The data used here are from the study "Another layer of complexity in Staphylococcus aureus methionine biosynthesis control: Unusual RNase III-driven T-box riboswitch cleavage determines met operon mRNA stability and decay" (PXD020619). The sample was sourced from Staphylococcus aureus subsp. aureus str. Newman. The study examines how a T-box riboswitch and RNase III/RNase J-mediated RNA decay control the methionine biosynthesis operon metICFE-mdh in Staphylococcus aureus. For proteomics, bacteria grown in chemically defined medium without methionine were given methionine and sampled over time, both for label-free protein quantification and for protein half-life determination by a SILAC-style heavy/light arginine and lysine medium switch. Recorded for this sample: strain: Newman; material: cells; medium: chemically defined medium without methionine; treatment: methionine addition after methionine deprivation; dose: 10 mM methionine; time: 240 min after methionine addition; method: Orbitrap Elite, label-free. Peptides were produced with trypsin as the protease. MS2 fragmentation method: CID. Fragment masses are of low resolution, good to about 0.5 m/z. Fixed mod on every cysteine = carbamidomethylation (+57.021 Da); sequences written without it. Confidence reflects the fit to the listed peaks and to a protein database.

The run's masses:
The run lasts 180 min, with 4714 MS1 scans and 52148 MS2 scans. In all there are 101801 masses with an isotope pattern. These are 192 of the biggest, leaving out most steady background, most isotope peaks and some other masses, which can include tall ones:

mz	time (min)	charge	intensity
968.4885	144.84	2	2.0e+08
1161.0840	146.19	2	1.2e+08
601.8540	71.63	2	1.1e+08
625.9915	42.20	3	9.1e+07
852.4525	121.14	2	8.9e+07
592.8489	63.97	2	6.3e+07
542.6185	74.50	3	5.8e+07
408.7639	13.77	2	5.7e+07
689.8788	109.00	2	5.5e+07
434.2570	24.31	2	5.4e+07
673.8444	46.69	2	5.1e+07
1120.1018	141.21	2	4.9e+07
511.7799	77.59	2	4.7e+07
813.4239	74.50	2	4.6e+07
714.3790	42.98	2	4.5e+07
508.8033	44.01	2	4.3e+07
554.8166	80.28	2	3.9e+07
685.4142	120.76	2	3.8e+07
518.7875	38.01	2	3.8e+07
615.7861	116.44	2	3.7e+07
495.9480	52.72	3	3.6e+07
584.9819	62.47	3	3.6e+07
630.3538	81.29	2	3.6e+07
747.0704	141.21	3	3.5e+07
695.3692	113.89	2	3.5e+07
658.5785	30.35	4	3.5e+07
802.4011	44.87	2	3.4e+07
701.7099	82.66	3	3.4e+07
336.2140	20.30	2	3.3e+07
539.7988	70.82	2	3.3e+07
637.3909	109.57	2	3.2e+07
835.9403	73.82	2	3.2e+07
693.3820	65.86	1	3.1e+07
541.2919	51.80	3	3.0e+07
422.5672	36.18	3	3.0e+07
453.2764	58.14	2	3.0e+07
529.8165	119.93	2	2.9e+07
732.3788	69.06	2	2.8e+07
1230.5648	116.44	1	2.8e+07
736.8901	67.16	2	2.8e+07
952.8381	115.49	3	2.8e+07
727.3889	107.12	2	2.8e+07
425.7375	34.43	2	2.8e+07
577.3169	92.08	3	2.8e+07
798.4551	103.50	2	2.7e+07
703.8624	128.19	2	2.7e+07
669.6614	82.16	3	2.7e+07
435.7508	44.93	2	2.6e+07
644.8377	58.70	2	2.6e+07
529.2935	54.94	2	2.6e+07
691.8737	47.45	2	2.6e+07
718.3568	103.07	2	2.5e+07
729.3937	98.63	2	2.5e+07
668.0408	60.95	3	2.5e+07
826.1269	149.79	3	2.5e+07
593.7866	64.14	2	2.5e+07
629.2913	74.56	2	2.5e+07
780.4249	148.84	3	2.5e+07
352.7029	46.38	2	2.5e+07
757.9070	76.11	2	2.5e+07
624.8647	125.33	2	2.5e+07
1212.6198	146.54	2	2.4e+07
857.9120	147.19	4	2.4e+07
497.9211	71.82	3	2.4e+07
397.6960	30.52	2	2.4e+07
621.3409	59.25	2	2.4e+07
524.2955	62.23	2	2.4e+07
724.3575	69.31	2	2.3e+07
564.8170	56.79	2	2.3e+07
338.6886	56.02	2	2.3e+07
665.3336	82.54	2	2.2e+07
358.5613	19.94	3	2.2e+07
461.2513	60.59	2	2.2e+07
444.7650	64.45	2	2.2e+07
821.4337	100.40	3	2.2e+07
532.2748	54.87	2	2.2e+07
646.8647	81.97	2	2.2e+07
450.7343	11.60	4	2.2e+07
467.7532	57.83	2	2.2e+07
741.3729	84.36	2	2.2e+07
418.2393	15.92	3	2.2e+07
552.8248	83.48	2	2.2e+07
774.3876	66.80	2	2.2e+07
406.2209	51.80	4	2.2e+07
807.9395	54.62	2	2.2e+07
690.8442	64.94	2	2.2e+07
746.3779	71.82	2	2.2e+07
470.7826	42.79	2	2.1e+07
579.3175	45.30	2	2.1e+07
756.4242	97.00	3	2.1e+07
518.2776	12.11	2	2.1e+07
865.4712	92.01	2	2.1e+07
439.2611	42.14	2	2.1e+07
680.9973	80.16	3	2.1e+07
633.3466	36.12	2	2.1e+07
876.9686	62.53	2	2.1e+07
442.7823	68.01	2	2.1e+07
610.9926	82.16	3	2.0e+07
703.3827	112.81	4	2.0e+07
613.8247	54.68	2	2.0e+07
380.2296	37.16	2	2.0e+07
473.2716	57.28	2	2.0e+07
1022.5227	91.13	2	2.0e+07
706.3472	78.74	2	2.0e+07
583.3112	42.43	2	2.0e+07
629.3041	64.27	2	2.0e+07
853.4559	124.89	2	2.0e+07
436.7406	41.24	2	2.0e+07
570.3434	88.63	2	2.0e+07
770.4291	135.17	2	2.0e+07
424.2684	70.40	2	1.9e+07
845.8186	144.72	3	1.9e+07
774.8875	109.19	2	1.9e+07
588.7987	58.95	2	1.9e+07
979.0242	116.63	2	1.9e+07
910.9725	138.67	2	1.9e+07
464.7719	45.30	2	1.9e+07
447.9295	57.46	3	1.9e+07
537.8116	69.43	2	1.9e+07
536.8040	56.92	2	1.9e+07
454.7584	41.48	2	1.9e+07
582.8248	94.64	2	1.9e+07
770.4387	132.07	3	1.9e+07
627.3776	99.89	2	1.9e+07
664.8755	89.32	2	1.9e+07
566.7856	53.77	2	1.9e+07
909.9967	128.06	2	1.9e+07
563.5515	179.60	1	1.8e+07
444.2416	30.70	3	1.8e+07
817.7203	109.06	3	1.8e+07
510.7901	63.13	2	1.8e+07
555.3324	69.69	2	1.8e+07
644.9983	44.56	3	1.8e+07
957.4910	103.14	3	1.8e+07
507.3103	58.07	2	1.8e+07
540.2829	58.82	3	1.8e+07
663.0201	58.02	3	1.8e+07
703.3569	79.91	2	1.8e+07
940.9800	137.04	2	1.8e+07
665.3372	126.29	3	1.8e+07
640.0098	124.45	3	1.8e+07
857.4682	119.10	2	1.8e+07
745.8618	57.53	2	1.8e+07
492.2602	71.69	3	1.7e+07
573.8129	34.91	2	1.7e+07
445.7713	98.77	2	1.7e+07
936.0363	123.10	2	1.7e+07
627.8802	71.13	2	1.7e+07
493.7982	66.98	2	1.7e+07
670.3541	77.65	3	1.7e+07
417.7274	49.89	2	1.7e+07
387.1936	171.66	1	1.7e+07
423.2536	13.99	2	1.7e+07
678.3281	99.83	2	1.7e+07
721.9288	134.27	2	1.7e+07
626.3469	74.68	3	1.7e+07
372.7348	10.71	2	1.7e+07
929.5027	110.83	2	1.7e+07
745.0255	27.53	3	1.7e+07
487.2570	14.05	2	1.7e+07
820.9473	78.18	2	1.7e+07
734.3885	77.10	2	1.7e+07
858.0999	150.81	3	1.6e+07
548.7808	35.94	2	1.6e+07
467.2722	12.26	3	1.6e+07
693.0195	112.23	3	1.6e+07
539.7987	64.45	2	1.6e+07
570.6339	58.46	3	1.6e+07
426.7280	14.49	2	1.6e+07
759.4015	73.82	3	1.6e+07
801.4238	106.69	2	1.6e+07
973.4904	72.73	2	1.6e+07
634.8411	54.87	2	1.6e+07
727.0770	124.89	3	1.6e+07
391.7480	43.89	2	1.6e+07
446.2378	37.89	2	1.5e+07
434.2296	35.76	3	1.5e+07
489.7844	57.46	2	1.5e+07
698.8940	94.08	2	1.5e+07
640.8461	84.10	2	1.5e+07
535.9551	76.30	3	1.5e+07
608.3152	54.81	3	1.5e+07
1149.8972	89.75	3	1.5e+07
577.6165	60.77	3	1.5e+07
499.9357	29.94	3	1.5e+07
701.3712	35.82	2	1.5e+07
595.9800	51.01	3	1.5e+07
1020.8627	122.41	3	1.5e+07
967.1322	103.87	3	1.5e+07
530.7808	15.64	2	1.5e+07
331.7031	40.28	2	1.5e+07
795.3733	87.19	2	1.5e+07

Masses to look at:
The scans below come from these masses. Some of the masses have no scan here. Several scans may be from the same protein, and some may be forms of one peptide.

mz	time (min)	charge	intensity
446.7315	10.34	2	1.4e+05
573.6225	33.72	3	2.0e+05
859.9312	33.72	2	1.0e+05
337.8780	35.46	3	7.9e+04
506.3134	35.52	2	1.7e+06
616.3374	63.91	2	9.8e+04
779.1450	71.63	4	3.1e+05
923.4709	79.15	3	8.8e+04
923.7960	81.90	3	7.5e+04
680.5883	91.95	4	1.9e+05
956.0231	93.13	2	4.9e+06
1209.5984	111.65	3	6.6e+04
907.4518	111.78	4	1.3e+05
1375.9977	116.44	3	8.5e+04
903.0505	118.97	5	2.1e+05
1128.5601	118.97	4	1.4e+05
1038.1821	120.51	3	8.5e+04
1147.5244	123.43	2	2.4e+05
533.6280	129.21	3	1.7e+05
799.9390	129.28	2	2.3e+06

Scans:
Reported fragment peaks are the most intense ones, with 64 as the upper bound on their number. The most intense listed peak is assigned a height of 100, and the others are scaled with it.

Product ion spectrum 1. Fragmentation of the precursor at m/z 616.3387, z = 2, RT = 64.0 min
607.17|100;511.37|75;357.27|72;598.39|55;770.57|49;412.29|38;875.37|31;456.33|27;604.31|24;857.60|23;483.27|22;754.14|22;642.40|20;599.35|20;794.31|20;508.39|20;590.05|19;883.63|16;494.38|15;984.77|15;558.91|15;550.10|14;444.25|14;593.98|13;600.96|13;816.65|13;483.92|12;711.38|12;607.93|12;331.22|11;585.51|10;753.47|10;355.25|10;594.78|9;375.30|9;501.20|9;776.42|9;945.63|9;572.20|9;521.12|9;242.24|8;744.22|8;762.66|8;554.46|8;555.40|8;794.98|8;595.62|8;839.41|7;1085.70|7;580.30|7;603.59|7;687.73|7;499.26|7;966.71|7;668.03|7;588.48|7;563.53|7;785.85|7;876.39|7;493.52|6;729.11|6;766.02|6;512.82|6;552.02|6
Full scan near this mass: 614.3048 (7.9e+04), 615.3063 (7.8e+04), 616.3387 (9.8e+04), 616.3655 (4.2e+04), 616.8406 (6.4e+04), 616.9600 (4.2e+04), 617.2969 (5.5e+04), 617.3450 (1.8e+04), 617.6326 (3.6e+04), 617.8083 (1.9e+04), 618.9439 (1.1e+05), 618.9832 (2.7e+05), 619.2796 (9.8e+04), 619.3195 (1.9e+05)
Leading candidate: CSTIQSVVPLK, high
From: Aspartate-semialdehyde dehydrogenase (asd, A0A0H3KGC8)
Peaks accounted for:
607.17|100 precursor-H2O^2;511.37|75 n/a;357.27|72 y3;598.39|55 n/a;770.57|49 y7;412.29|38 n/a;875.37|31 b8;456.33|27 y4;604.31|24 n/a;857.60|23 n/a;483.27|22 n/a;754.14|22 n/a;642.40|20 y6;599.35|20 n/a;794.31|20 n/a;508.39|20 n/a;590.05|19 n/a;883.63|16 y8;494.38|15 n/a;984.77|15 y9;558.91|15 n/a;550.10|14 n/a;444.25|14 b4-H2O;593.98|13 n/a;600.96|13 n/a;816.65|13 n/a;483.92|12 n/a;711.38|12 n/a;607.93|12 n/a;331.22|11 b3-H2O;585.51|10 n/a;753.47|10 y7-NH3;355.25|10 n/a;594.78|9 n/a;375.30|9 n/a;501.20|9 n/a;776.42|9 b7;945.63|9 n/a;572.20|9 b5-H2O;521.12|9 n/a;242.24|8 y2-H2O;744.22|8 n/a;762.66|8 n/a;554.46|8 n/a;555.40|8 n/a;794.98|8 n/a;595.62|8 n/a;839.41|7 n/a;1085.70|7 b10;580.30|7 n/a;603.59|7 n/a;687.73|7 n/a;499.26|7 n/a;966.71|7 y9-H2O;668.03|7 n/a;588.48|7 n/a;563.53|7 n/a;785.85|7 n/a;876.39|7 b8 iso1;493.52|6 n/a;729.11|6 n/a;766.02|6 n/a;512.82|6 n/a;552.02|6 n/a

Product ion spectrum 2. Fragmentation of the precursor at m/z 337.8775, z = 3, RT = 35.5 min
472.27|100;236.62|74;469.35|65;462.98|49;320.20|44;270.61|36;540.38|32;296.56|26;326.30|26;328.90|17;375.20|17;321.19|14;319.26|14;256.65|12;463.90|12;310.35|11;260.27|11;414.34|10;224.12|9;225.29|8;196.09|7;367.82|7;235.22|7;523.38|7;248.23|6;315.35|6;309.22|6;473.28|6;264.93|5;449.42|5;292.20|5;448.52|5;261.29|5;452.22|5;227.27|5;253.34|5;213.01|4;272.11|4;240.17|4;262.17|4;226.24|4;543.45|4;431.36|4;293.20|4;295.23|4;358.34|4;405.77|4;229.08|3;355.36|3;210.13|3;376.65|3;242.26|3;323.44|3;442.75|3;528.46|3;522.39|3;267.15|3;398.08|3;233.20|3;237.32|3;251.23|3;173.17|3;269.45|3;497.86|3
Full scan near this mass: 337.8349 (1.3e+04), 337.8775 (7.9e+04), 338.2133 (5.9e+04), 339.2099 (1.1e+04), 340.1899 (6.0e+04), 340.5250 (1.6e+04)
Leading candidate: KILNAPDLK, high
From: Aspartate-semialdehyde dehydrogenase (asd, A0A0H3KGC8)
Peaks accounted for:
472.27|100 y4;236.62|74 y4^2;469.35|65 b4;462.98|49 n/a;320.20|44 n/a;270.61|36 b5^2;540.38|32 b5;296.56|26 n/a;326.30|26 n/a;328.90|17 n/a;375.20|17 y3;321.19|14 n/a;319.26|14 b6^2;256.65|12 n/a;463.90|12 n/a;310.35|11 b6-H2O^2;260.27|11 y2;414.34|10 n/a;224.12|9 b2-H2O;225.29|8 n/a;196.09|7 n/a;367.82|7 n/a;235.22|7 n/a;523.38|7 n/a;248.23|6 n/a;315.35|6 n/a;309.22|6 n/a;473.28|6 y4 iso1;264.93|5 n/a;449.42|5 n/a;292.20|5 n/a;448.52|5 n/a;261.29|5 n/a;452.22|5 n/a;227.27|5 n/a;253.34|5 n/a;213.01|4 n/a;272.11|4 n/a;240.17|4 n/a;262.17|4 n/a;226.24|4 n/a;543.45|4 n/a;431.36|4 n/a;293.20|4 n/a;295.23|4 n/a;358.34|4 n/a;405.77|4 n/a;229.08|3 n/a;355.36|3 b3;210.13|3 n/a;376.65|3 n/a;242.26|3 n/a;323.44|3 n/a;442.75|3 n/a;528.46|3 n/a;522.39|3 n/a;267.15|3 n/a;398.08|3 n/a;233.20|3 n/a;237.32|3 n/a;251.23|3 n/a;173.17|3 n/a;269.45|3 n/a;497.86|3 n/a

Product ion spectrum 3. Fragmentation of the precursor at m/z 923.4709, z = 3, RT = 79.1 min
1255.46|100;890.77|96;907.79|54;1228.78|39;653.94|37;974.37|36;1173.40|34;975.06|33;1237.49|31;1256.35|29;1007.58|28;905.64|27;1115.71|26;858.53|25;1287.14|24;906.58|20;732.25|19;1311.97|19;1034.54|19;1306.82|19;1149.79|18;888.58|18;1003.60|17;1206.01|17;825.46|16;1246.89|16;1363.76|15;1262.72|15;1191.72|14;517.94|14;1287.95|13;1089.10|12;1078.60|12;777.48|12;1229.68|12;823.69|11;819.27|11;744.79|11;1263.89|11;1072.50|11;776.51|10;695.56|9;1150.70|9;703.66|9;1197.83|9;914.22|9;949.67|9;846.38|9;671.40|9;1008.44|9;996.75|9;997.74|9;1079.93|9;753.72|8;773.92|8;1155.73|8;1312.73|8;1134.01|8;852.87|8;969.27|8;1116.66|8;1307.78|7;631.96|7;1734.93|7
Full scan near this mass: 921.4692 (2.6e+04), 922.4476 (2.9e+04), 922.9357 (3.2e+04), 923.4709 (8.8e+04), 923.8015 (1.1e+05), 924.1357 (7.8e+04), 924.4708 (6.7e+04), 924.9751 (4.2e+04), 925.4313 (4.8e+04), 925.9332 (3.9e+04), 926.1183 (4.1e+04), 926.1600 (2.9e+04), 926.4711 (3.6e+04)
Leading candidate: VPVQDSHSVEIDVTLDKETTAEDIK, high
From: Aspartate-semialdehyde dehydrogenase (asd, A0A0H3KGC8)
Peaks accounted for:
1255.46|100 b23^2;890.77|96 y24^3;907.79|54 n/a;1228.78|39 n/a;653.94|37 b12^2;974.37|36 n/a;1173.40|34 y21^2;975.06|33 n/a;1237.49|31 y22^2;1256.35|29 n/a;1007.58|28 n/a;905.64|27 n/a;1115.71|26 y20^2;858.53|25 y23^3;1287.14|24 n/a;906.58|20 n/a;732.25|19 y13^2;1311.97|19 b24^2;1034.54|19 y9;1306.82|19 b12;1149.79|18 y10;888.58|18 y8-H2O;1003.60|17 y18^2;1206.01|17 n/a;825.46|16 y22^3;1246.89|16 n/a;1363.76|15 y12;1262.72|15 y11;1191.72|14 b11;517.94|14 y9^2;1287.95|13 n/a;1089.10|12 n/a;1078.60|12 b10;777.48|12 y7;1229.68|12 n/a;823.69|11 n/a;819.27|11 n/a;744.79|11 n/a;1263.89|11 y11 iso1;1072.50|11 y19^2;776.51|10 n/a;695.56|9 n/a;1150.70|9 y10 iso1;703.66|9 b13^2;1197.83|9 b22^2;914.22|9 n/a;949.67|9 b9;846.38|9 y15^2;671.40|9 n/a;1008.44|9 n/a;996.75|9 b18^2;997.74|9 n/a;1079.93|9 n/a;753.72|8 n/a;773.92|8 n/a;1155.73|8 n/a;1312.73|8 n/a;1134.01|8 n/a;852.87|8 n/a;969.27|8 n/a;1116.66|8 n/a;1307.78|7 b12 iso1;631.96|7 y11^2;1734.93|7 b16

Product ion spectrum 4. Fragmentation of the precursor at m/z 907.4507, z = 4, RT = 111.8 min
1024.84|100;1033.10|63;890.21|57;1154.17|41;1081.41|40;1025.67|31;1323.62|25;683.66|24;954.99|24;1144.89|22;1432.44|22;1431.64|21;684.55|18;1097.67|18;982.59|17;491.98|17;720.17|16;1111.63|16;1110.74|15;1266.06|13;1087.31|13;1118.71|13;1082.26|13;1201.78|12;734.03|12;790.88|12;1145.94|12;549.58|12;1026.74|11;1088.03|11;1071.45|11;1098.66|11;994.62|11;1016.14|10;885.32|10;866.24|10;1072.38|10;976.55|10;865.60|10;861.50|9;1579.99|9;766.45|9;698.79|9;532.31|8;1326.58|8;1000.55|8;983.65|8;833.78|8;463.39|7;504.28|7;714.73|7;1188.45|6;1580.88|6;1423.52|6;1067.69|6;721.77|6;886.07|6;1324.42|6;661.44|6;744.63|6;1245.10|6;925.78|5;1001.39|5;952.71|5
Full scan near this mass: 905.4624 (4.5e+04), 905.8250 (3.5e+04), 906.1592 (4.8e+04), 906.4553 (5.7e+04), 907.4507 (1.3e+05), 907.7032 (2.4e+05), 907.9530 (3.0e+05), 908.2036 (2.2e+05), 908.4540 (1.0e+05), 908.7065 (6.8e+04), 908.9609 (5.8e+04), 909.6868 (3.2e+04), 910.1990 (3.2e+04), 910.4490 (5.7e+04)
Leading candidate: APEAYPHPIYNNVLPHIDVFLEN[+0.9840]GYTKEEQK, medium
From: Aspartate-semialdehyde dehydrogenase (asd, A0A0H3KGC8), if the peptide is right
Peaks accounted for:
1024.84|100 y17^2;1033.10|63 n/a;890.21|57 n/a;1154.17|41 n/a;1081.41|40 y18^2;1025.67|31 n/a;1323.62|25 b23^2;683.66|24 y17^3;954.99|24 n/a;1144.89|22 b20^2;1432.44|22 n/a;1431.64|21 y24^2;684.55|18 n/a;1097.67|18 y9;982.59|17 y8;491.98|17 y8^2;720.17|16 n/a;1111.63|16 a10;1110.74|15 y28^3;1266.06|13 b22^2;1087.31|13 n/a;1118.71|13 n/a;1082.26|13 n/a;1201.78|12 n/a;734.03|12 b13^2;790.88|12 n/a;1145.94|12 n/a;549.58|12 y9^2;1026.74|11 n/a;1088.03|11 n/a;1071.45|11 b19^2;1098.66|11 y9 iso1;994.62|11 n/a;1016.14|10 n/a;885.32|10 n/a;866.24|10 n/a;1072.38|10 n/a;976.55|10 b9;865.60|10 n/a;861.50|9 n/a;1579.99|9 b14;766.45|9 b7;698.79|9 n/a;532.31|8 b5;1326.58|8 y22^2;1000.55|8 y25^3;983.65|8 y8 iso1;833.78|8 n/a;463.39|7 y7^2;504.28|7 a5;714.73|7 n/a;1188.45|6 n/a;1580.88|6 b14 iso1;1423.52|6 n/a;1067.69|6 n/a;721.77|6 n/a;886.07|6 n/a;1324.42|6 n/a;661.44|6 y5;744.63|6 n/a;1245.10|6 y21^2;925.78|5 n/a;1001.39|5 n/a;952.71|5 n/a

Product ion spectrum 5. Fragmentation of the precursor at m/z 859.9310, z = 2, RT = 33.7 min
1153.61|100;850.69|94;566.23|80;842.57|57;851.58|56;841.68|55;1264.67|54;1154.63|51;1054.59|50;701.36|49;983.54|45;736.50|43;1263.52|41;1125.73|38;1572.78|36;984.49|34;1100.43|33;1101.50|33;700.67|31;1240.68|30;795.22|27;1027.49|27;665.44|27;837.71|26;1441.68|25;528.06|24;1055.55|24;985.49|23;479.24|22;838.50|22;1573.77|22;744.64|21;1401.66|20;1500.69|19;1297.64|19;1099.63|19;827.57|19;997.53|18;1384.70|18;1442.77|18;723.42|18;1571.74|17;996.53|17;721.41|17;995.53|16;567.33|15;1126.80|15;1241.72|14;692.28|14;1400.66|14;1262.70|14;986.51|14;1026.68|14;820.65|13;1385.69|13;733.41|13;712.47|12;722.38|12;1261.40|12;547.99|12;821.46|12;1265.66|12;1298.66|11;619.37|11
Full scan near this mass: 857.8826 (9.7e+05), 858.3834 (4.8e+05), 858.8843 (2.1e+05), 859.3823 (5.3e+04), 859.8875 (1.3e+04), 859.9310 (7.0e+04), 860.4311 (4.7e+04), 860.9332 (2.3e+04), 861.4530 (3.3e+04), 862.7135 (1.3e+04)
Leading candidate: RVAYTTYQAVSGSGMK, high
From: Aspartate-semialdehyde dehydrogenase (asd, A0A0H3KGC8)
Peaks accounted for:
1153.61|100 b10;850.69|94 precursor-H2O^2;566.23|80 y6;842.57|57 n/a;851.58|56 n/a;841.68|55 n/a;1264.67|54 n/a;1154.63|51 b10 iso1;1054.59|50 b9;701.36|49 n/a;983.54|45 b8;736.50|43 y8;1263.52|41 n/a;1125.73|38 n/a;1572.78|36 b15;984.49|34 b8 iso1;1100.43|33 n/a;1101.50|33 n/a;700.67|31 n/a;1240.68|30 b11;795.22|27 n/a;1027.49|27 y10;665.44|27 y7;837.71|26 n/a;1441.68|25 b14;528.06|24 b9^2;1055.55|24 b9 iso1;985.49|23 n/a;479.24|22 y5;838.50|22 n/a;1573.77|22 b15 iso1;744.64|21 n/a;1401.66|20 n/a;1500.69|19 n/a;1297.64|19 b12;1099.63|19 n/a;827.57|19 a7;997.53|18 n/a;1384.70|18 b13;1442.77|18 b14 iso1;723.42|18 n/a;1571.74|17 n/a;996.53|17 n/a;721.41|17 b14^2;995.53|16 n/a;567.33|15 y6 iso1;1126.80|15 n/a;1241.72|14 b11 iso1;692.28|14 b6;1400.66|14 n/a;1262.70|14 n/a;986.51|14 n/a;1026.68|14 n/a;820.65|13 n/a;1385.69|13 b13 iso1;733.41|13 n/a;712.47|12 n/a;722.38|12 n/a;1261.40|12 n/a;547.99|12 n/a;821.46|12 n/a;1265.66|12 n/a;1298.66|11 b12 iso1;619.37|11 n/a

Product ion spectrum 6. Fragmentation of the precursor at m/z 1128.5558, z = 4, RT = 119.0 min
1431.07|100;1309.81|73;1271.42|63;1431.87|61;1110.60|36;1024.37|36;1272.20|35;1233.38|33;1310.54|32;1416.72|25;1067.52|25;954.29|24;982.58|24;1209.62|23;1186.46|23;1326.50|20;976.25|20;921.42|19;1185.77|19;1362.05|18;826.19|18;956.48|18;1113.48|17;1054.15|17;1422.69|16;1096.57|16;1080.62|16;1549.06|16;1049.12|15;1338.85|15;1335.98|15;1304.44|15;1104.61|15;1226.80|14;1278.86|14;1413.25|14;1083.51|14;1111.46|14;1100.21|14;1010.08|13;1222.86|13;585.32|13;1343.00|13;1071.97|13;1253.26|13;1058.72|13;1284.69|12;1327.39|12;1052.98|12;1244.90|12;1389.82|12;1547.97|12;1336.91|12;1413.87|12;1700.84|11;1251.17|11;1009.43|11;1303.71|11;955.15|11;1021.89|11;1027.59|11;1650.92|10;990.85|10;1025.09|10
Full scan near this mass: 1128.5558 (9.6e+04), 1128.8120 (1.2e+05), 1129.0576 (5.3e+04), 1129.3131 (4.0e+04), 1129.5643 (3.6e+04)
Leading candidate: DLAEGVN[+0.9840]GKAPEAYPHPIYNNVLPHIDVFLENGYTKEEQK as its M+1 isotope, low; DLAEGVNGKAPEAYPHPIYNNVLPHIDVFLEN[+0.9840]GYTKEEQK as its M+1 isotope, very low
From: Aspartate-semialdehyde dehydrogenase (asd, A0A0H3KGC8), if the peptide is right
Peaks accounted for under the best match:
1431.07|100 y24^2;1309.81|73 y34^3;1271.42|63 y33^3;1431.87|61 n/a;1110.60|36 y28^3;1024.37|36 y17^2;1272.20|35 n/a;1233.38|33 n/a;1310.54|32 n/a;1416.72|25 b14;1067.52|25 n/a;954.29|24 n/a;982.58|24 y8;1209.62|23 y31^3;1186.46|23 n/a;1326.50|20 n/a;976.25|20 n/a;921.42|19 n/a;1185.77|19 y30^3;1362.05|18 n/a;826.19|18 b16^2;956.48|18 b10;1113.48|17 n/a;1054.15|17 n/a;1422.69|16 n/a;1096.57|16 y9;1080.62|16 y18^2 or y27-H2O^3;1549.06|16 n/a;1049.12|15 n/a;1338.85|15 y11;1335.98|15 n/a;1304.44|15 n/a;1104.61|15 n/a;1226.80|14 n/a;1278.86|14 n/a;1413.25|14 n/a;1083.51|14 n/a;1111.46|14 n/a;1100.21|14 n/a;1010.08|13 n/a;1222.86|13 n/a;585.32|13 b6;1343.00|13 n/a;1071.97|13 n/a;1253.26|13 n/a;1058.72|13 n/a;1284.69|12 n/a;1327.39|12 n/a;1052.98|12 n/a;1244.90|12 n/a;1389.82|12 n/a;1547.97|12 y26^2;1336.91|12 n/a;1413.87|12 n/a;1700.84|11 n/a;1251.17|11 n/a;1009.43|11 b28^3;1303.71|11 n/a;955.15|11 n/a;1021.89|11 n/a;1027.59|11 n/a;1650.92|10 b16;990.85|10 n/a;1025.09|10 n/a

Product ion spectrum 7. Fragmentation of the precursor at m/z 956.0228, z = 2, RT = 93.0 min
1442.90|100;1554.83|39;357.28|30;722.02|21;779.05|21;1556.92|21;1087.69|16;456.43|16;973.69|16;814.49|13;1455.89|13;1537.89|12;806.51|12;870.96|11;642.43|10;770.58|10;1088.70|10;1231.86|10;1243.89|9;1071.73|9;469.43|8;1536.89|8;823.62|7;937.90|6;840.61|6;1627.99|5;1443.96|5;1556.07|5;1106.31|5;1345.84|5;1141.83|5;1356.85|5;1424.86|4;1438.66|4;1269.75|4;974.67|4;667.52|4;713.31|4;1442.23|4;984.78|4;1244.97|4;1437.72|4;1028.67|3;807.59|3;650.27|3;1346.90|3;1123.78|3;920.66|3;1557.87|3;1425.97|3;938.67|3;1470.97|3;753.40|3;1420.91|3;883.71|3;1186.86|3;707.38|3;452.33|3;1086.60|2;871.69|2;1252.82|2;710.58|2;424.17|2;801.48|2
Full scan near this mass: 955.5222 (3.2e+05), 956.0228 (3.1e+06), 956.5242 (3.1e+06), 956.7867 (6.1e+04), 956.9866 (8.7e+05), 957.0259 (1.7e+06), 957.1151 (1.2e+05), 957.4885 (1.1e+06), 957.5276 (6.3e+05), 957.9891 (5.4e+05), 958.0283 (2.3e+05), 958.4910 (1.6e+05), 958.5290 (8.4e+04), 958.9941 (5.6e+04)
Against scan 1, the neutral mass is about 679.37 Da heavier. Recurring here: scan 1's y3, y4, y6, y7, y8 and y9. Shifted by that mass: scan 1's b7 to 1455.89 (b14 here), b8 to 1554.83 (b15 here).
Leading candidate: GIIANPNCSTIQSVVPLK, high
From: Aspartate-semialdehyde dehydrogenase (asd, A0A0H3KGC8)
Peaks accounted for:
1442.90|100 y13;1554.83|39 b15;357.28|30 y3;722.02|21 y13^2;779.05|21 y14^2;1556.92|21 y14;1087.69|16 n/a;456.43|16 y4;973.69|16 n/a;814.49|13 y15^2;1455.89|13 b14;1537.89|12 b15-NH3;806.51|12 n/a;870.96|11 y16^2;642.43|10 y6;770.58|10 y7;1088.70|10 n/a;1231.86|10 y11;1243.89|9 n/a;1071.73|9 y10;469.43|8 b5;1536.89|8 b15-H2O;823.62|7 b8-NH3;937.90|6 n/a;840.61|6 b8;1627.99|5 y15;1443.96|5 y13 iso1;1556.07|5 n/a;1106.31|5 n/a;1345.84|5 y12;1141.83|5 b11;1356.85|5 b13;1424.86|4 y13-H2O;1438.66|4 b14-NH3;1269.75|4 b12;974.67|4 n/a;667.52|4 n/a;713.31|4 n/a;1442.23|4 n/a;984.78|4 y9;1244.97|4 n/a;1437.72|4 b14-H2O;1028.67|3 b10;807.59|3 n/a;650.27|3 n/a;1346.90|3 y12 iso1;1123.78|3 b11-H2O;920.66|3 n/a;1557.87|3 y14 iso1;1425.97|3 n/a;938.67|3 n/a;1470.97|3 n/a;753.40|3 n/a;1420.91|3 n/a;883.71|3 y8;1186.86|3 n/a;707.38|3 n/a;452.33|3 b5-NH3;1086.60|2 n/a;871.69|2 n/a;1252.82|2 b12-NH3;710.58|2 n/a;424.17|2 n/a;801.48|2 n/a

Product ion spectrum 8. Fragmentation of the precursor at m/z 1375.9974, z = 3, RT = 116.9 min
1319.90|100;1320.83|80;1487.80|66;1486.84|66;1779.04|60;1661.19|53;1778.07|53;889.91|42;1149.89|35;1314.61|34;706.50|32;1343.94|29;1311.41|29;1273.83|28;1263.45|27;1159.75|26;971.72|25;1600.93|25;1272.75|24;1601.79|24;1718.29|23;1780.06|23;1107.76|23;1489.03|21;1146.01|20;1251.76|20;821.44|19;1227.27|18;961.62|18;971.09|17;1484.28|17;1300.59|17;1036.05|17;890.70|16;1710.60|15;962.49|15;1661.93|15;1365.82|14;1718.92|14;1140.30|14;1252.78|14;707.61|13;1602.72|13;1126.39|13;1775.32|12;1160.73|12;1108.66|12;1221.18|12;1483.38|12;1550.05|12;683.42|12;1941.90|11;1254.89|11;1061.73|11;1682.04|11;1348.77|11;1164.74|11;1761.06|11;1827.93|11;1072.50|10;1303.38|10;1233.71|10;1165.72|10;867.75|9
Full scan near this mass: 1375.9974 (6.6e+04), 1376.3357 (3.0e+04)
Leading candidate: ALFDQDDRVVLVDNPENNEYPMAINSTNKDEVFVGR as its M+2 isotope, very low; ALFDQDDRVVLVDNPENNEYPMAIN[+0.9840]STNKDEVFVGR as its M+1 isotope, very low; ALFDQDDRVVLVDNPEN[+0.9840]NEYPMAINSTNKDEVFVGR as its M+1 isotope, very low; ALFDQDDRVVLVDN[+0.9840]PENNEYPMAINSTNKDEVFVGR as its M+1 isotope, very low
Either deamidation, or the instrument picked a heavier isotope.
From: Aspartate-semialdehyde dehydrogenase (asd, A0A0H3KGC8), if the peptide is right
Peaks accounted for under the best match:
1319.90|100 y23^2;1320.83|80 n/a;1487.80|66 b13 iso1;1486.84|66 b13;1779.04|60 y16 iso1;1661.19|53 n/a;1778.07|53 y16;889.91|42 y16^2;1149.89|35 y20^2;1314.61|34 n/a;706.50|32 y6;1343.94|29 n/a;1311.41|29 n/a;1273.83|28 n/a;1263.45|27 n/a;1159.75|26 b10;971.72|25 n/a;1600.93|25 b14;1272.75|24 b11;1601.79|24 b14 iso1;1718.29|23 y30^2;1780.06|23 n/a;1107.76|23 n/a;1489.03|21 n/a;1146.01|20 y30^3;1251.76|20 y11;821.44|19 y7;1227.27|18 n/a;961.62|18 b8;971.09|17 b17^2 or y17^2;1484.28|17 n/a;1300.59|17 n/a;1036.05|17 n/a;890.70|16 n/a;1710.60|15 n/a;962.49|15 n/a;1661.93|15 n/a;1365.82|14 y12;1718.92|14 n/a;1140.30|14 n/a;1252.78|14 y11 iso1;707.61|13 y6 iso1;1602.72|13 n/a;1126.39|13 n/a;1775.32|12 y31^2;1160.73|12 b10 iso1;1108.66|12 n/a;1221.18|12 n/a;1483.38|12 y26^2;1550.05|12 y14;683.42|12 y12^2;1941.90|11 n/a;1254.89|11 n/a;1061.73|11 n/a;1682.04|11 n/a;1348.77|11 y12-NH3;1164.74|11 y10;1761.06|11 n/a;1827.93|11 n/a;1072.50|10 n/a;1303.38|10 n/a;1233.71|10 y11-H2O;1165.72|10 y10 iso1;867.75|9 n/a

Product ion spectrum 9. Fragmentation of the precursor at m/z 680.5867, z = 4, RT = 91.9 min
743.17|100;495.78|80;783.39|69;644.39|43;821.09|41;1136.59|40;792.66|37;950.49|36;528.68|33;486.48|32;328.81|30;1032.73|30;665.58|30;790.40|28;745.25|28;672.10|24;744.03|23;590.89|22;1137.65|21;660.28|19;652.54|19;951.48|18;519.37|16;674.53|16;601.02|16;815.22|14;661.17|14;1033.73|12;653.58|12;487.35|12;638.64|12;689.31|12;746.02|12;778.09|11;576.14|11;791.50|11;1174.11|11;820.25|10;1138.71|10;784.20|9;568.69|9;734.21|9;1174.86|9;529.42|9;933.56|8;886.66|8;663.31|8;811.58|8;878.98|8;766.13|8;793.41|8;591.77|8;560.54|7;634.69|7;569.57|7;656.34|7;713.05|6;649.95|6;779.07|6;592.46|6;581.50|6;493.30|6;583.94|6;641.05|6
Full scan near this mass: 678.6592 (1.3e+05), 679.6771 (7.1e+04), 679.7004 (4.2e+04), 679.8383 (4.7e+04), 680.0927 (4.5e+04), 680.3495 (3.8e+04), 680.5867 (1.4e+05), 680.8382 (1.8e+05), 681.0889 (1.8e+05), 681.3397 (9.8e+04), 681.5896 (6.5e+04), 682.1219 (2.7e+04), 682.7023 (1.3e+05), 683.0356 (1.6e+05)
Leading candidate: IRRDDSLENTFHVWCTSDNLLK, high
From: Aspartate-semialdehyde dehydrogenase (asd, A0A0H3KGC8)
Peaks accounted for:
743.17|100 b12^2;495.78|80 b12^3;783.39|69 b19^3 or b13-H2O^2;644.39|43 b15^3;821.09|41 b20^3;1136.59|40 y9;792.66|37 b13^2;950.49|36 y8;528.68|33 b13^3;486.48|32 n/a;328.81|30 b5^2;1032.73|30 y17^2;665.58|30 b11-H2O^2;790.40|28 y7;745.25|28 b18^3;672.10|24 n/a;744.03|23 n/a;590.89|22 b14^3;1137.65|21 y9 iso1;660.28|19 n/a;652.54|19 n/a;951.48|18 y8 iso1;519.37|16 n/a;674.53|16 b11^2;601.02|16 b10^2;815.22|14 n/a;661.17|14 n/a;1033.73|12 n/a;653.58|12 n/a;487.35|12 n/a;638.64|12 n/a;689.31|12 y6;746.02|12 n/a;778.09|11 n/a;576.14|11 n/a;791.50|11 y7 iso1;1174.11|11 b19^2;820.25|10 n/a;1138.71|10 n/a;784.20|9 n/a;568.69|9 n/a;734.21|9 n/a;1174.86|9 n/a;529.42|9 n/a;933.56|8 n/a;886.66|8 n/a;663.31|8 n/a;811.58|8 n/a;878.98|8 n/a;766.13|8 n/a;793.41|8 n/a;591.77|8 n/a;560.54|7 n/a;634.69|7 n/a;569.57|7 n/a;656.34|7 b5;713.05|6 n/a;649.95|6 n/a;779.07|6 n/a;592.46|6 n/a;581.50|6 n/a;493.30|6 b8^2;583.94|6 n/a;641.05|6 n/a

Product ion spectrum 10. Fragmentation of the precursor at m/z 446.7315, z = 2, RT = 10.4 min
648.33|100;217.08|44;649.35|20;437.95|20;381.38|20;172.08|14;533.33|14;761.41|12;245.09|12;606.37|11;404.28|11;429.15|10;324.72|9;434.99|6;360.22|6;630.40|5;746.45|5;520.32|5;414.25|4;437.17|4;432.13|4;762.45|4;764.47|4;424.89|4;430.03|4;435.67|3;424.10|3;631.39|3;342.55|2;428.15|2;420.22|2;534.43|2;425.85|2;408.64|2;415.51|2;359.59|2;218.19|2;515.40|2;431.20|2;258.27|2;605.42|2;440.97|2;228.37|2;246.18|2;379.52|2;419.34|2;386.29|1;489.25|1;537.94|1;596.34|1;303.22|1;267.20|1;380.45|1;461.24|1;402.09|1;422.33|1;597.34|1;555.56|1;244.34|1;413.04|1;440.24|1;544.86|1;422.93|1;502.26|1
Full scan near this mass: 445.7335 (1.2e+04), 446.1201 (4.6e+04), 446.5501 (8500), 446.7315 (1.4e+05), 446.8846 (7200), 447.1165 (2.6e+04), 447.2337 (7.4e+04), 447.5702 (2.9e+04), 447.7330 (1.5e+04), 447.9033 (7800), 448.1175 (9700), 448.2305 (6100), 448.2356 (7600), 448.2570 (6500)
Leading candidate: MIDETRK, high
From: Aspartate-semialdehyde dehydrogenase (asd, A0A0H3KGC8)
Peaks accounted for:
648.33|100 y5;217.08|44 a2;649.35|20 y5 iso1;437.95|20 precursor-H2O^2;381.38|20 y6^2;172.08|14 n/a;533.33|14 y4;761.41|12 y6;245.09|12 b2;606.37|11 n/a;404.28|11 y3;429.15|10 n/a;324.72|9 y5^2;434.99|6 n/a;360.22|6 b3;630.40|5 y5-H2O;746.45|5 b6;520.32|5 n/a;414.25|4 n/a;437.17|4 n/a;432.13|4 n/a;762.45|4 y6 iso1;764.47|4 n/a;424.89|4 n/a;430.03|4 n/a;435.67|3 n/a;424.10|3 n/a;631.39|3 n/a;342.55|2 n/a;428.15|2 n/a;420.22|2 n/a;534.43|2 y4 iso1;425.85|2 n/a;408.64|2 n/a;415.51|2 n/a;359.59|2 n/a;218.19|2 n/a;515.40|2 n/a;431.20|2 n/a;258.27|2 n/a;605.42|2 n/a;440.97|2 n/a;228.37|2 n/a;246.18|2 n/a;379.52|2 n/a;419.34|2 n/a;386.29|1 n/a;489.25|1 n/a;537.94|1 n/a;596.34|1 n/a;303.22|1 n/a;267.20|1 n/a;380.45|1 n/a;461.24|1 n/a;402.09|1 n/a;422.33|1 n/a;597.34|1 n/a;555.56|1 n/a;244.34|1 n/a;413.04|1 n/a;440.24|1 n/a;544.86|1 n/a;422.93|1 n/a;502.26|1 n/a

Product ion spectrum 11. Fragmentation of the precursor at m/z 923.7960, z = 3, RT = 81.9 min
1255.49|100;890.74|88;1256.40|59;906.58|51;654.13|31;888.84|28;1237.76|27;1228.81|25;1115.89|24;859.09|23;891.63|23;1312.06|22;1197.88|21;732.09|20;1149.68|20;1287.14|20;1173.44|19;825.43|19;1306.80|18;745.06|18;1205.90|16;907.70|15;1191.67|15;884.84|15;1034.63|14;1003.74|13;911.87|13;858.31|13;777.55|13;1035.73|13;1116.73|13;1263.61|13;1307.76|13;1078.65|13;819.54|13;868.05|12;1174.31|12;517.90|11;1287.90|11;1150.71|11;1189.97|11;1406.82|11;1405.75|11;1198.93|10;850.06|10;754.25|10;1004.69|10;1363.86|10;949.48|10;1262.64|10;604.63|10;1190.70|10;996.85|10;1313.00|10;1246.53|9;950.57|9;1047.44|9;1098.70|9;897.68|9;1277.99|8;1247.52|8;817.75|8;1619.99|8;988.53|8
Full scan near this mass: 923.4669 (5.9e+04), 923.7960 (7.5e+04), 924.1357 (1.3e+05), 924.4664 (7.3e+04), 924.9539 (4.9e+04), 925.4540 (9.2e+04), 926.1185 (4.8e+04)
Leading candidate: no confident match

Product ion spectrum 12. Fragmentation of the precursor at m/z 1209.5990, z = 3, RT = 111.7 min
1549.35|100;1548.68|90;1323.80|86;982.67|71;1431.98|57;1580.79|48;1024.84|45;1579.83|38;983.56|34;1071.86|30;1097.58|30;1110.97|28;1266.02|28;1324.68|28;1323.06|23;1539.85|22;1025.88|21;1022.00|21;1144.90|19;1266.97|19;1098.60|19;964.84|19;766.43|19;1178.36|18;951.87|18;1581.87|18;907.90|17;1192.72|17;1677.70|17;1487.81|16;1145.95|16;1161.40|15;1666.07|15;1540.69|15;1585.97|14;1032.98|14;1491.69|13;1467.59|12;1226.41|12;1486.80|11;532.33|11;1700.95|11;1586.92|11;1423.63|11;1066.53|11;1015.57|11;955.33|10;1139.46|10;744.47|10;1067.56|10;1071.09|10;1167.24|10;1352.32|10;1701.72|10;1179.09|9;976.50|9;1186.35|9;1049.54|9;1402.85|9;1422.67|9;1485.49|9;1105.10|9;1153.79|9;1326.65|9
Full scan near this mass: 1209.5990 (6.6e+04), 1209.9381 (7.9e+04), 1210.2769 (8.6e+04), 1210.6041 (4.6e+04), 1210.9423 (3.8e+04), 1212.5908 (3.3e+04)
Leading candidate: APEAYPHPIYNNVLPHIDVFLEN[+0.9840]GYTKEEQK, fairly high
From: Aspartate-semialdehyde dehydrogenase (asd, A0A0H3KGC8)
Peaks accounted for:
1549.35|100 n/a;1548.68|90 y26^2;1323.80|86 n/a;982.67|71 y8;1431.98|57 n/a;1580.79|48 n/a;1024.84|45 y17^2;1579.83|38 b14;983.56|34 y8 iso1;1071.86|30 n/a;1097.58|30 y9;1110.97|28 n/a;1266.02|28 b22^2;1324.68|28 n/a;1323.06|23 n/a;1539.85|22 n/a;1025.88|21 n/a;1022.00|21 b18^2;1144.90|19 b20^2;1266.97|19 n/a;1098.60|19 y9 iso1;964.84|19 n/a;766.43|19 b7;1178.36|18 n/a;951.87|18 n/a;1581.87|18 n/a;907.90|17 y15^2 or b16^2;1192.72|17 n/a;1677.70|17 n/a;1487.81|16 n/a;1145.95|16 n/a;1161.40|15 n/a;1666.07|15 n/a;1540.69|15 n/a;1585.97|14 y13;1032.98|14 n/a;1491.69|13 n/a;1467.59|12 n/a;1226.41|12 y10;1486.80|11 y12;532.33|11 b5;1700.95|11 y14;1586.92|11 y13 iso1;1423.63|11 n/a;1066.53|11 n/a;1015.57|11 n/a;955.33|10 n/a;1139.46|10 b10;744.47|10 n/a;1067.56|10 n/a;1071.09|10 b19^2;1167.24|10 n/a;1352.32|10 n/a;1701.72|10 n/a;1179.09|9 n/a;976.50|9 b9;1186.35|9 n/a;1049.54|9 n/a;1402.85|9 n/a;1422.67|9 n/a;1485.49|9 n/a;1105.10|9 n/a;1153.79|9 y29^3;1326.65|9 n/a

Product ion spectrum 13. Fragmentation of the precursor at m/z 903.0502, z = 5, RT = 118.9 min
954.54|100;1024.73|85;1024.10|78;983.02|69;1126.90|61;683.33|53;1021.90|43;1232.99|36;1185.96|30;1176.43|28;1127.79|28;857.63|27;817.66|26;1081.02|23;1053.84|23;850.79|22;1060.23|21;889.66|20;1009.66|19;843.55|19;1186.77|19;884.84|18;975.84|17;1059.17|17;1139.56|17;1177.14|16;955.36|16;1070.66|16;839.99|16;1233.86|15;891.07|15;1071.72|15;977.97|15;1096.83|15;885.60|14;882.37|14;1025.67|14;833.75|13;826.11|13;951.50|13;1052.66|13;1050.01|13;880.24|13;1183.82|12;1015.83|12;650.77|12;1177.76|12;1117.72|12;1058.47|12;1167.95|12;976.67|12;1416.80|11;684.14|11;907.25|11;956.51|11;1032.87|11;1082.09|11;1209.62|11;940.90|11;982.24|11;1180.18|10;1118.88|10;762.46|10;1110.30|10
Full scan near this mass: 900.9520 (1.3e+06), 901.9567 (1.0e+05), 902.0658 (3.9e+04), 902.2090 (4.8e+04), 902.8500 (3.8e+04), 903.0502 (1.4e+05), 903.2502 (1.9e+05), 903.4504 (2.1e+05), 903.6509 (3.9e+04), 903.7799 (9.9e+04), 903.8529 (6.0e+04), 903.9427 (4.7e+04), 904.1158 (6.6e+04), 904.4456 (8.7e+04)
Leading candidate: DLAEGVN[+0.9840]GKAPEAYPHPIYNNVLPHIDVFLENGYTKEEQK as its M+1 isotope, low; DLAEGVNGKAPEAYPHPIYNNVLPHIDVFLEN[+0.9840]GYTKEEQK as its M+1 isotope, very low
From: Aspartate-semialdehyde dehydrogenase (asd, A0A0H3KGC8), if the peptide is right
Peaks accounted for under the best match:
954.54|100 y24^3;1024.73|85 n/a;1024.10|78 y17^2;983.02|69 n/a;1126.90|61 b21^2;683.33|53 b7-NH3;1021.90|43 n/a;1232.99|36 b23^2;1185.96|30 n/a;1176.43|28 n/a;1127.79|28 n/a;857.63|27 n/a;817.66|26 n/a;1081.02|23 n/a;1053.84|23 n/a;850.79|22 n/a;1060.23|21 n/a;889.66|20 n/a;1009.66|19 n/a;843.55|19 n/a;1186.77|19 n/a;884.84|18 n/a;975.84|17 n/a;1059.17|17 n/a;1139.56|17 n/a;1177.14|16 n/a;955.36|16 n/a;1070.66|16 n/a;839.99|16 n/a;1233.86|15 n/a;891.07|15 n/a;1071.72|15 n/a;977.97|15 n/a;1096.83|15 n/a;885.60|14 n/a;882.37|14 n/a;1025.67|14 n/a;833.75|13 n/a;826.11|13 b16^2;951.50|13 n/a;1052.66|13 n/a;1050.01|13 n/a;880.24|13 n/a;1183.82|12 n/a;1015.83|12 n/a;650.77|12 n/a;1177.76|12 n/a;1117.72|12 n/a;1058.47|12 n/a;1167.95|12 n/a;976.67|12 n/a;1416.80|11 b14;684.14|11 b7-NH3 iso1;907.25|11 n/a;956.51|11 n/a;1032.87|11 n/a;1082.09|11 n/a;1209.62|11 n/a;940.90|11 n/a;982.24|11 n/a;1180.18|10 n/a;1118.88|10 n/a;762.46|10 y6;1110.30|10 n/a

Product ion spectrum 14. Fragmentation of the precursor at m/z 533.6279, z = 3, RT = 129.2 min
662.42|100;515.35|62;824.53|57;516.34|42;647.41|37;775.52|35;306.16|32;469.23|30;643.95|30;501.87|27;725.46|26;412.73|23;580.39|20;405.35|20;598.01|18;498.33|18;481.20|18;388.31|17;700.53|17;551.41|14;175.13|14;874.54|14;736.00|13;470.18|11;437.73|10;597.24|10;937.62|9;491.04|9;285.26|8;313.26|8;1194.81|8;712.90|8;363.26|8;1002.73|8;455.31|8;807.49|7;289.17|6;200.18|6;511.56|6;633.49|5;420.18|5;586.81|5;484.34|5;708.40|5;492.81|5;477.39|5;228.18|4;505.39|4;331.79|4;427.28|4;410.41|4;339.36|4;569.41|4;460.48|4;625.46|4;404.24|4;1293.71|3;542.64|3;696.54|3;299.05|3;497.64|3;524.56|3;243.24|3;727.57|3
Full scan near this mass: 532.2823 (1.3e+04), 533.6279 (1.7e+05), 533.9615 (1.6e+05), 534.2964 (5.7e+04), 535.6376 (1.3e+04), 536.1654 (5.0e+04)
Leading candidate: GAALNAVQVLEQVMR, high
From: Aspartate-semialdehyde dehydrogenase (asd, A0A0H3KGC8)
Peaks accounted for:
662.42|100 y5;515.35|62 y4-H2O;824.53|57 b9;516.34|42 n/a;647.41|37 b13^2;775.52|35 y6;306.16|32 y2;469.23|30 b10^2;643.95|30 y11^2;501.87|27 y8^2;725.46|26 b8;412.73|23 b9^2;580.39|20 b7-NH3;405.35|20 y3;598.01|18 b12^2;498.33|18 b6;481.20|18 n/a;388.31|17 y3-NH3 or y6^2;700.53|17 y12^2;551.41|14 y9^2;175.13|14 y1;874.54|14 y7;736.00|13 y13^2;470.18|11 n/a;437.73|10 y7^2;597.24|10 n/a;937.62|9 b10;491.04|9 n/a;285.26|8 a4;313.26|8 b4;1194.81|8 b12;712.90|8 b14^2;363.26|8 b8^2;1002.73|8 y8;455.31|8 n/a;807.49|7 b9-NH3;289.17|6 y2-NH3;200.18|6 b3;511.56|6 n/a;633.49|5 n/a;420.18|5 n/a;586.81|5 y10^2;484.34|5 n/a;708.40|5 b8-NH3;492.81|5 y8-H2O^2;477.39|5 n/a;228.18|4 n/a;505.39|4 n/a;331.79|4 y5^2;427.28|4 b5;410.41|4 n/a;339.36|4 n/a;569.41|4 n/a;460.48|4 b10-H2O^2;625.46|4 n/a;404.24|4 n/a;1293.71|3 b13;542.64|3 n/a;696.54|3 n/a;299.05|3 n/a;497.64|3 n/a;524.56|3 n/a;243.24|3 n/a;727.57|3 n/a

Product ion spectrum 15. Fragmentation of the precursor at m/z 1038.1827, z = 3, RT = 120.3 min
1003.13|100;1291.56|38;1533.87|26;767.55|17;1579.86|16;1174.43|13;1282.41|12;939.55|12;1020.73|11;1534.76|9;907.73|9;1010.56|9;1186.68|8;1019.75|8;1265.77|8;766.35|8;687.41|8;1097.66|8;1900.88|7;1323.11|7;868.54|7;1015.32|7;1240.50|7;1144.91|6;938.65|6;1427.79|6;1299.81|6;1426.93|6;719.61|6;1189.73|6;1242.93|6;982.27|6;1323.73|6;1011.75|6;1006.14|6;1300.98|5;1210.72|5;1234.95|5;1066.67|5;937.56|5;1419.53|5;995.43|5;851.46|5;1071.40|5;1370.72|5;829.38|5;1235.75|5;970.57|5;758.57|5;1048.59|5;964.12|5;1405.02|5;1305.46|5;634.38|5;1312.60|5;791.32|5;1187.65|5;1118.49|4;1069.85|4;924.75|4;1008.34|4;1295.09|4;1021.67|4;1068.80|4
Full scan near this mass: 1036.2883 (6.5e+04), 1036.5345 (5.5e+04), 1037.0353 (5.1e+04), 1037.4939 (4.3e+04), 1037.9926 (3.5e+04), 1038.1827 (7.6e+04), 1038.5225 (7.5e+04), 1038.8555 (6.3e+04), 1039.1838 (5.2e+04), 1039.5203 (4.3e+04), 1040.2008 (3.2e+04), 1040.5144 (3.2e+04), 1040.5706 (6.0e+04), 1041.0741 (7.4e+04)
Compared with scan 12, the neutral mass is about 514.25 Da lighter. Recurring here: that scan's b7, b14, b20^2 and b22^2. Moved by the same mass, divided by the ion's charge: scan 12's y14 to 1186.68 (y10 here), y17^2 to 767.55 (y13^2 here), y26^2 to 1291.56 (y22^2 here).
Leading candidate: APEAYPHPIYNNVLPHIDVFLEN[+0.9840]GYTK, fairly high
From: Aspartate-semialdehyde dehydrogenase (asd, A0A0H3KGC8)
Peaks accounted for:
1003.13|100 n/a;1291.56|38 y22^2;1533.87|26 y13;767.55|17 y13^2;1579.86|16 b14;1174.43|13 y20^2;1282.41|12 y22-H2O^2;939.55|12 y24^3;1020.73|11 n/a;1534.76|9 y13 iso1;907.73|9 b16^2;1010.56|9 n/a;1186.68|8 y10;1019.75|8 n/a;1265.77|8 b22^2;766.35|8 b7;687.41|8 n/a;1097.66|8 n/a;1900.88|7 n/a;1323.11|7 n/a;868.54|7 n/a;1015.32|7 n/a;1240.50|7 n/a;1144.91|6 b20^2;938.65|6 n/a;1427.79|6 n/a;1299.81|6 y11;1426.93|6 n/a;719.61|6 n/a;1189.73|6 n/a;1242.93|6 y21^2;982.27|6 n/a;1323.73|6 n/a;1011.75|6 n/a;1006.14|6 n/a;1300.98|5 y11 iso1;1210.72|5 n/a;1234.95|5 n/a;1066.67|5 n/a;937.56|5 n/a;1419.53|5 n/a;995.43|5 n/a;851.46|5 n/a;1071.40|5 n/a;1370.72|5 n/a;829.38|5 n/a;1235.75|5 n/a;970.57|5 n/a;758.57|5 n/a;1048.59|5 n/a;964.12|5 b17^2;1405.02|5 n/a;1305.46|5 n/a;634.38|5 n/a;1312.60|5 n/a;791.32|5 n/a;1187.65|5 y10 iso1;1118.49|4 n/a;1069.85|4 n/a;924.75|4 n/a;1008.34|4 n/a;1295.09|4 n/a;1021.67|4 n/a;1068.80|4 n/a

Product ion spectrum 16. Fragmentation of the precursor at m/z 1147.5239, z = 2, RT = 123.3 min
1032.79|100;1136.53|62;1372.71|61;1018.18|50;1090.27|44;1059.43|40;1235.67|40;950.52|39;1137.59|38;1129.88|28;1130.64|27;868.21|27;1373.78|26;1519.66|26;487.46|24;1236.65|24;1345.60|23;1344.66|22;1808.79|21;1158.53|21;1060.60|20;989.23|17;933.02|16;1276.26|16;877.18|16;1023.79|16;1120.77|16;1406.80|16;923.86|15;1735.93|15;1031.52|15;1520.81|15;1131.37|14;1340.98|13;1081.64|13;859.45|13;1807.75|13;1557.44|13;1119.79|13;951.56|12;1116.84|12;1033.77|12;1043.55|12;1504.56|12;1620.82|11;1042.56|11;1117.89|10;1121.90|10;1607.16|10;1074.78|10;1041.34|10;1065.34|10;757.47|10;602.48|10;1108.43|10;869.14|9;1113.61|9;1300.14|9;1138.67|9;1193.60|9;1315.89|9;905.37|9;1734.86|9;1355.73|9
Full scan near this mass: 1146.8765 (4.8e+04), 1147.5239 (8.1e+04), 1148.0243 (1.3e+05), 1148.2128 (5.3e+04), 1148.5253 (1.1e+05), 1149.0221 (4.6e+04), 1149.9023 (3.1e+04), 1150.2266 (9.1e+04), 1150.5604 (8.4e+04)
Against scan 9, this peptide measures about 425.28 Da lighter. Recurring here: scan 9's y8, y9 and y17^2.
Leading candidate: DDSLENTFHVWCTSDNLLK, high
From: Aspartate-semialdehyde dehydrogenase (asd, A0A0H3KGC8)
Peaks accounted for:
1032.79|100 y17^2;1136.53|62 y9;1372.71|61 y11;1018.18|50 b17^2;1090.27|44 y18^2;1059.43|40 b9;1235.67|40 y10;950.52|39 y8;1137.59|38 y9 iso1;1129.88|28 n/a;1130.64|27 n/a;868.21|27 y14^2;1373.78|26 y11 iso1;1519.66|26 y12;487.46|24 y4;1236.65|24 y10 iso1;1345.60|23 b11 iso1;1344.66|22 b11;1808.79|21 n/a;1158.53|21 b10;1060.60|20 b9 iso1;989.23|17 y16^2;933.02|16 n/a;1276.26|16 n/a;877.18|16 n/a;1023.79|16 n/a;1120.77|16 n/a;1406.80|16 n/a;923.86|15 n/a;1735.93|15 n/a;1031.52|15 a9;1520.81|15 y12 iso1;1131.37|14 n/a;1340.98|13 n/a;1081.64|13 n/a;859.45|13 n/a;1807.75|13 b15;1557.44|13 n/a;1119.79|13 n/a;951.56|12 y8 iso1;1116.84|12 n/a;1033.77|12 n/a;1043.55|12 n/a;1504.56|12 b12;1620.82|11 y13;1042.56|11 n/a;1117.89|10 n/a;1121.90|10 n/a;1607.16|10 n/a;1074.78|10 n/a;1041.34|10 n/a;1065.34|10 n/a;757.47|10 n/a;602.48|10 y5;1108.43|10 n/a;869.14|9 n/a;1113.61|9 n/a;1300.14|9 n/a;1138.67|9 n/a;1193.60|9 n/a;1315.89|9 n/a;905.37|9 b8-NH3;1734.86|9 y14;1355.73|9 n/a

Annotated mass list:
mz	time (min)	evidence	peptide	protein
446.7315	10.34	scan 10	MIDETRK	asd
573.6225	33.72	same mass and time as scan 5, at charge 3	RVAYTTYQAVSGSGMK	asd
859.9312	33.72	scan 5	RVAYTTYQAVSGSGMK	asd
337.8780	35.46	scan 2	KILNAPDLK	asd
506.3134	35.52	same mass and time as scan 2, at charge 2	KILNAPDLK	asd
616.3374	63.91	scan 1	CSTIQSVVPLK	asd
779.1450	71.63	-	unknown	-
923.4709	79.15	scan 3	VPVQDSHSVEIDVTLDKETTAEDIK	asd
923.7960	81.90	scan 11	unknown	-
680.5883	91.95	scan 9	IRRDDSLENTFHVWCTSDNLLK	asd
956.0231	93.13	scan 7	GIIANPNCSTIQSVVPLK	asd
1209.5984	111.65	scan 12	APEAYPHPIYNNVLPHIDVFLEN[+0.9840]GYTKEEQK	asd
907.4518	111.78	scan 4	APEAYPHPIYNNVLPHIDVFLEN[+0.9840]GYTKEEQK (uncertain)	asd, if the peptide is right
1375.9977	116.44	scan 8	ALFDQDDRVVLVDNPENNEYPMAINSTNKDEVFVGR as its M+2 isotope (only a guess)	asd, if the peptide is right
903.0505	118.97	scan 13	DLAEGVN[+0.9840]GKAPEAYPHPIYNNVLPHIDVFLENGYTKEEQK as its M+1 isotope (uncertain)	asd, if the peptide is right
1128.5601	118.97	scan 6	DLAEGVN[+0.9840]GKAPEAYPHPIYNNVLPHIDVFLENGYTKEEQK as its M+1 isotope (uncertain)	asd, if the peptide is right
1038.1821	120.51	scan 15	APEAYPHPIYNNVLPHIDVFLEN[+0.9840]GYTK	asd
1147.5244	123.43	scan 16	DDSLENTFHVWCTSDNLLK	asd
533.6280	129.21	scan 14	GAALNAVQVLEQVMR	asd
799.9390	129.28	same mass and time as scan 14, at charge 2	GAALNAVQVLEQVMR	asd

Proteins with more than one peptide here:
- Scans 1, 2, 3, 5, 7, 9, 10, 12, 14, 15 and 16: 11 peptides of Aspartate-semialdehyde dehydrogenase (asd, A0A0H3KGC8). These scans cover residues 119-136, 146-161, 174-219, 227-251 and 288-324 of its 329 residues. Scans 4, 6, 8 and 13 may belong here too.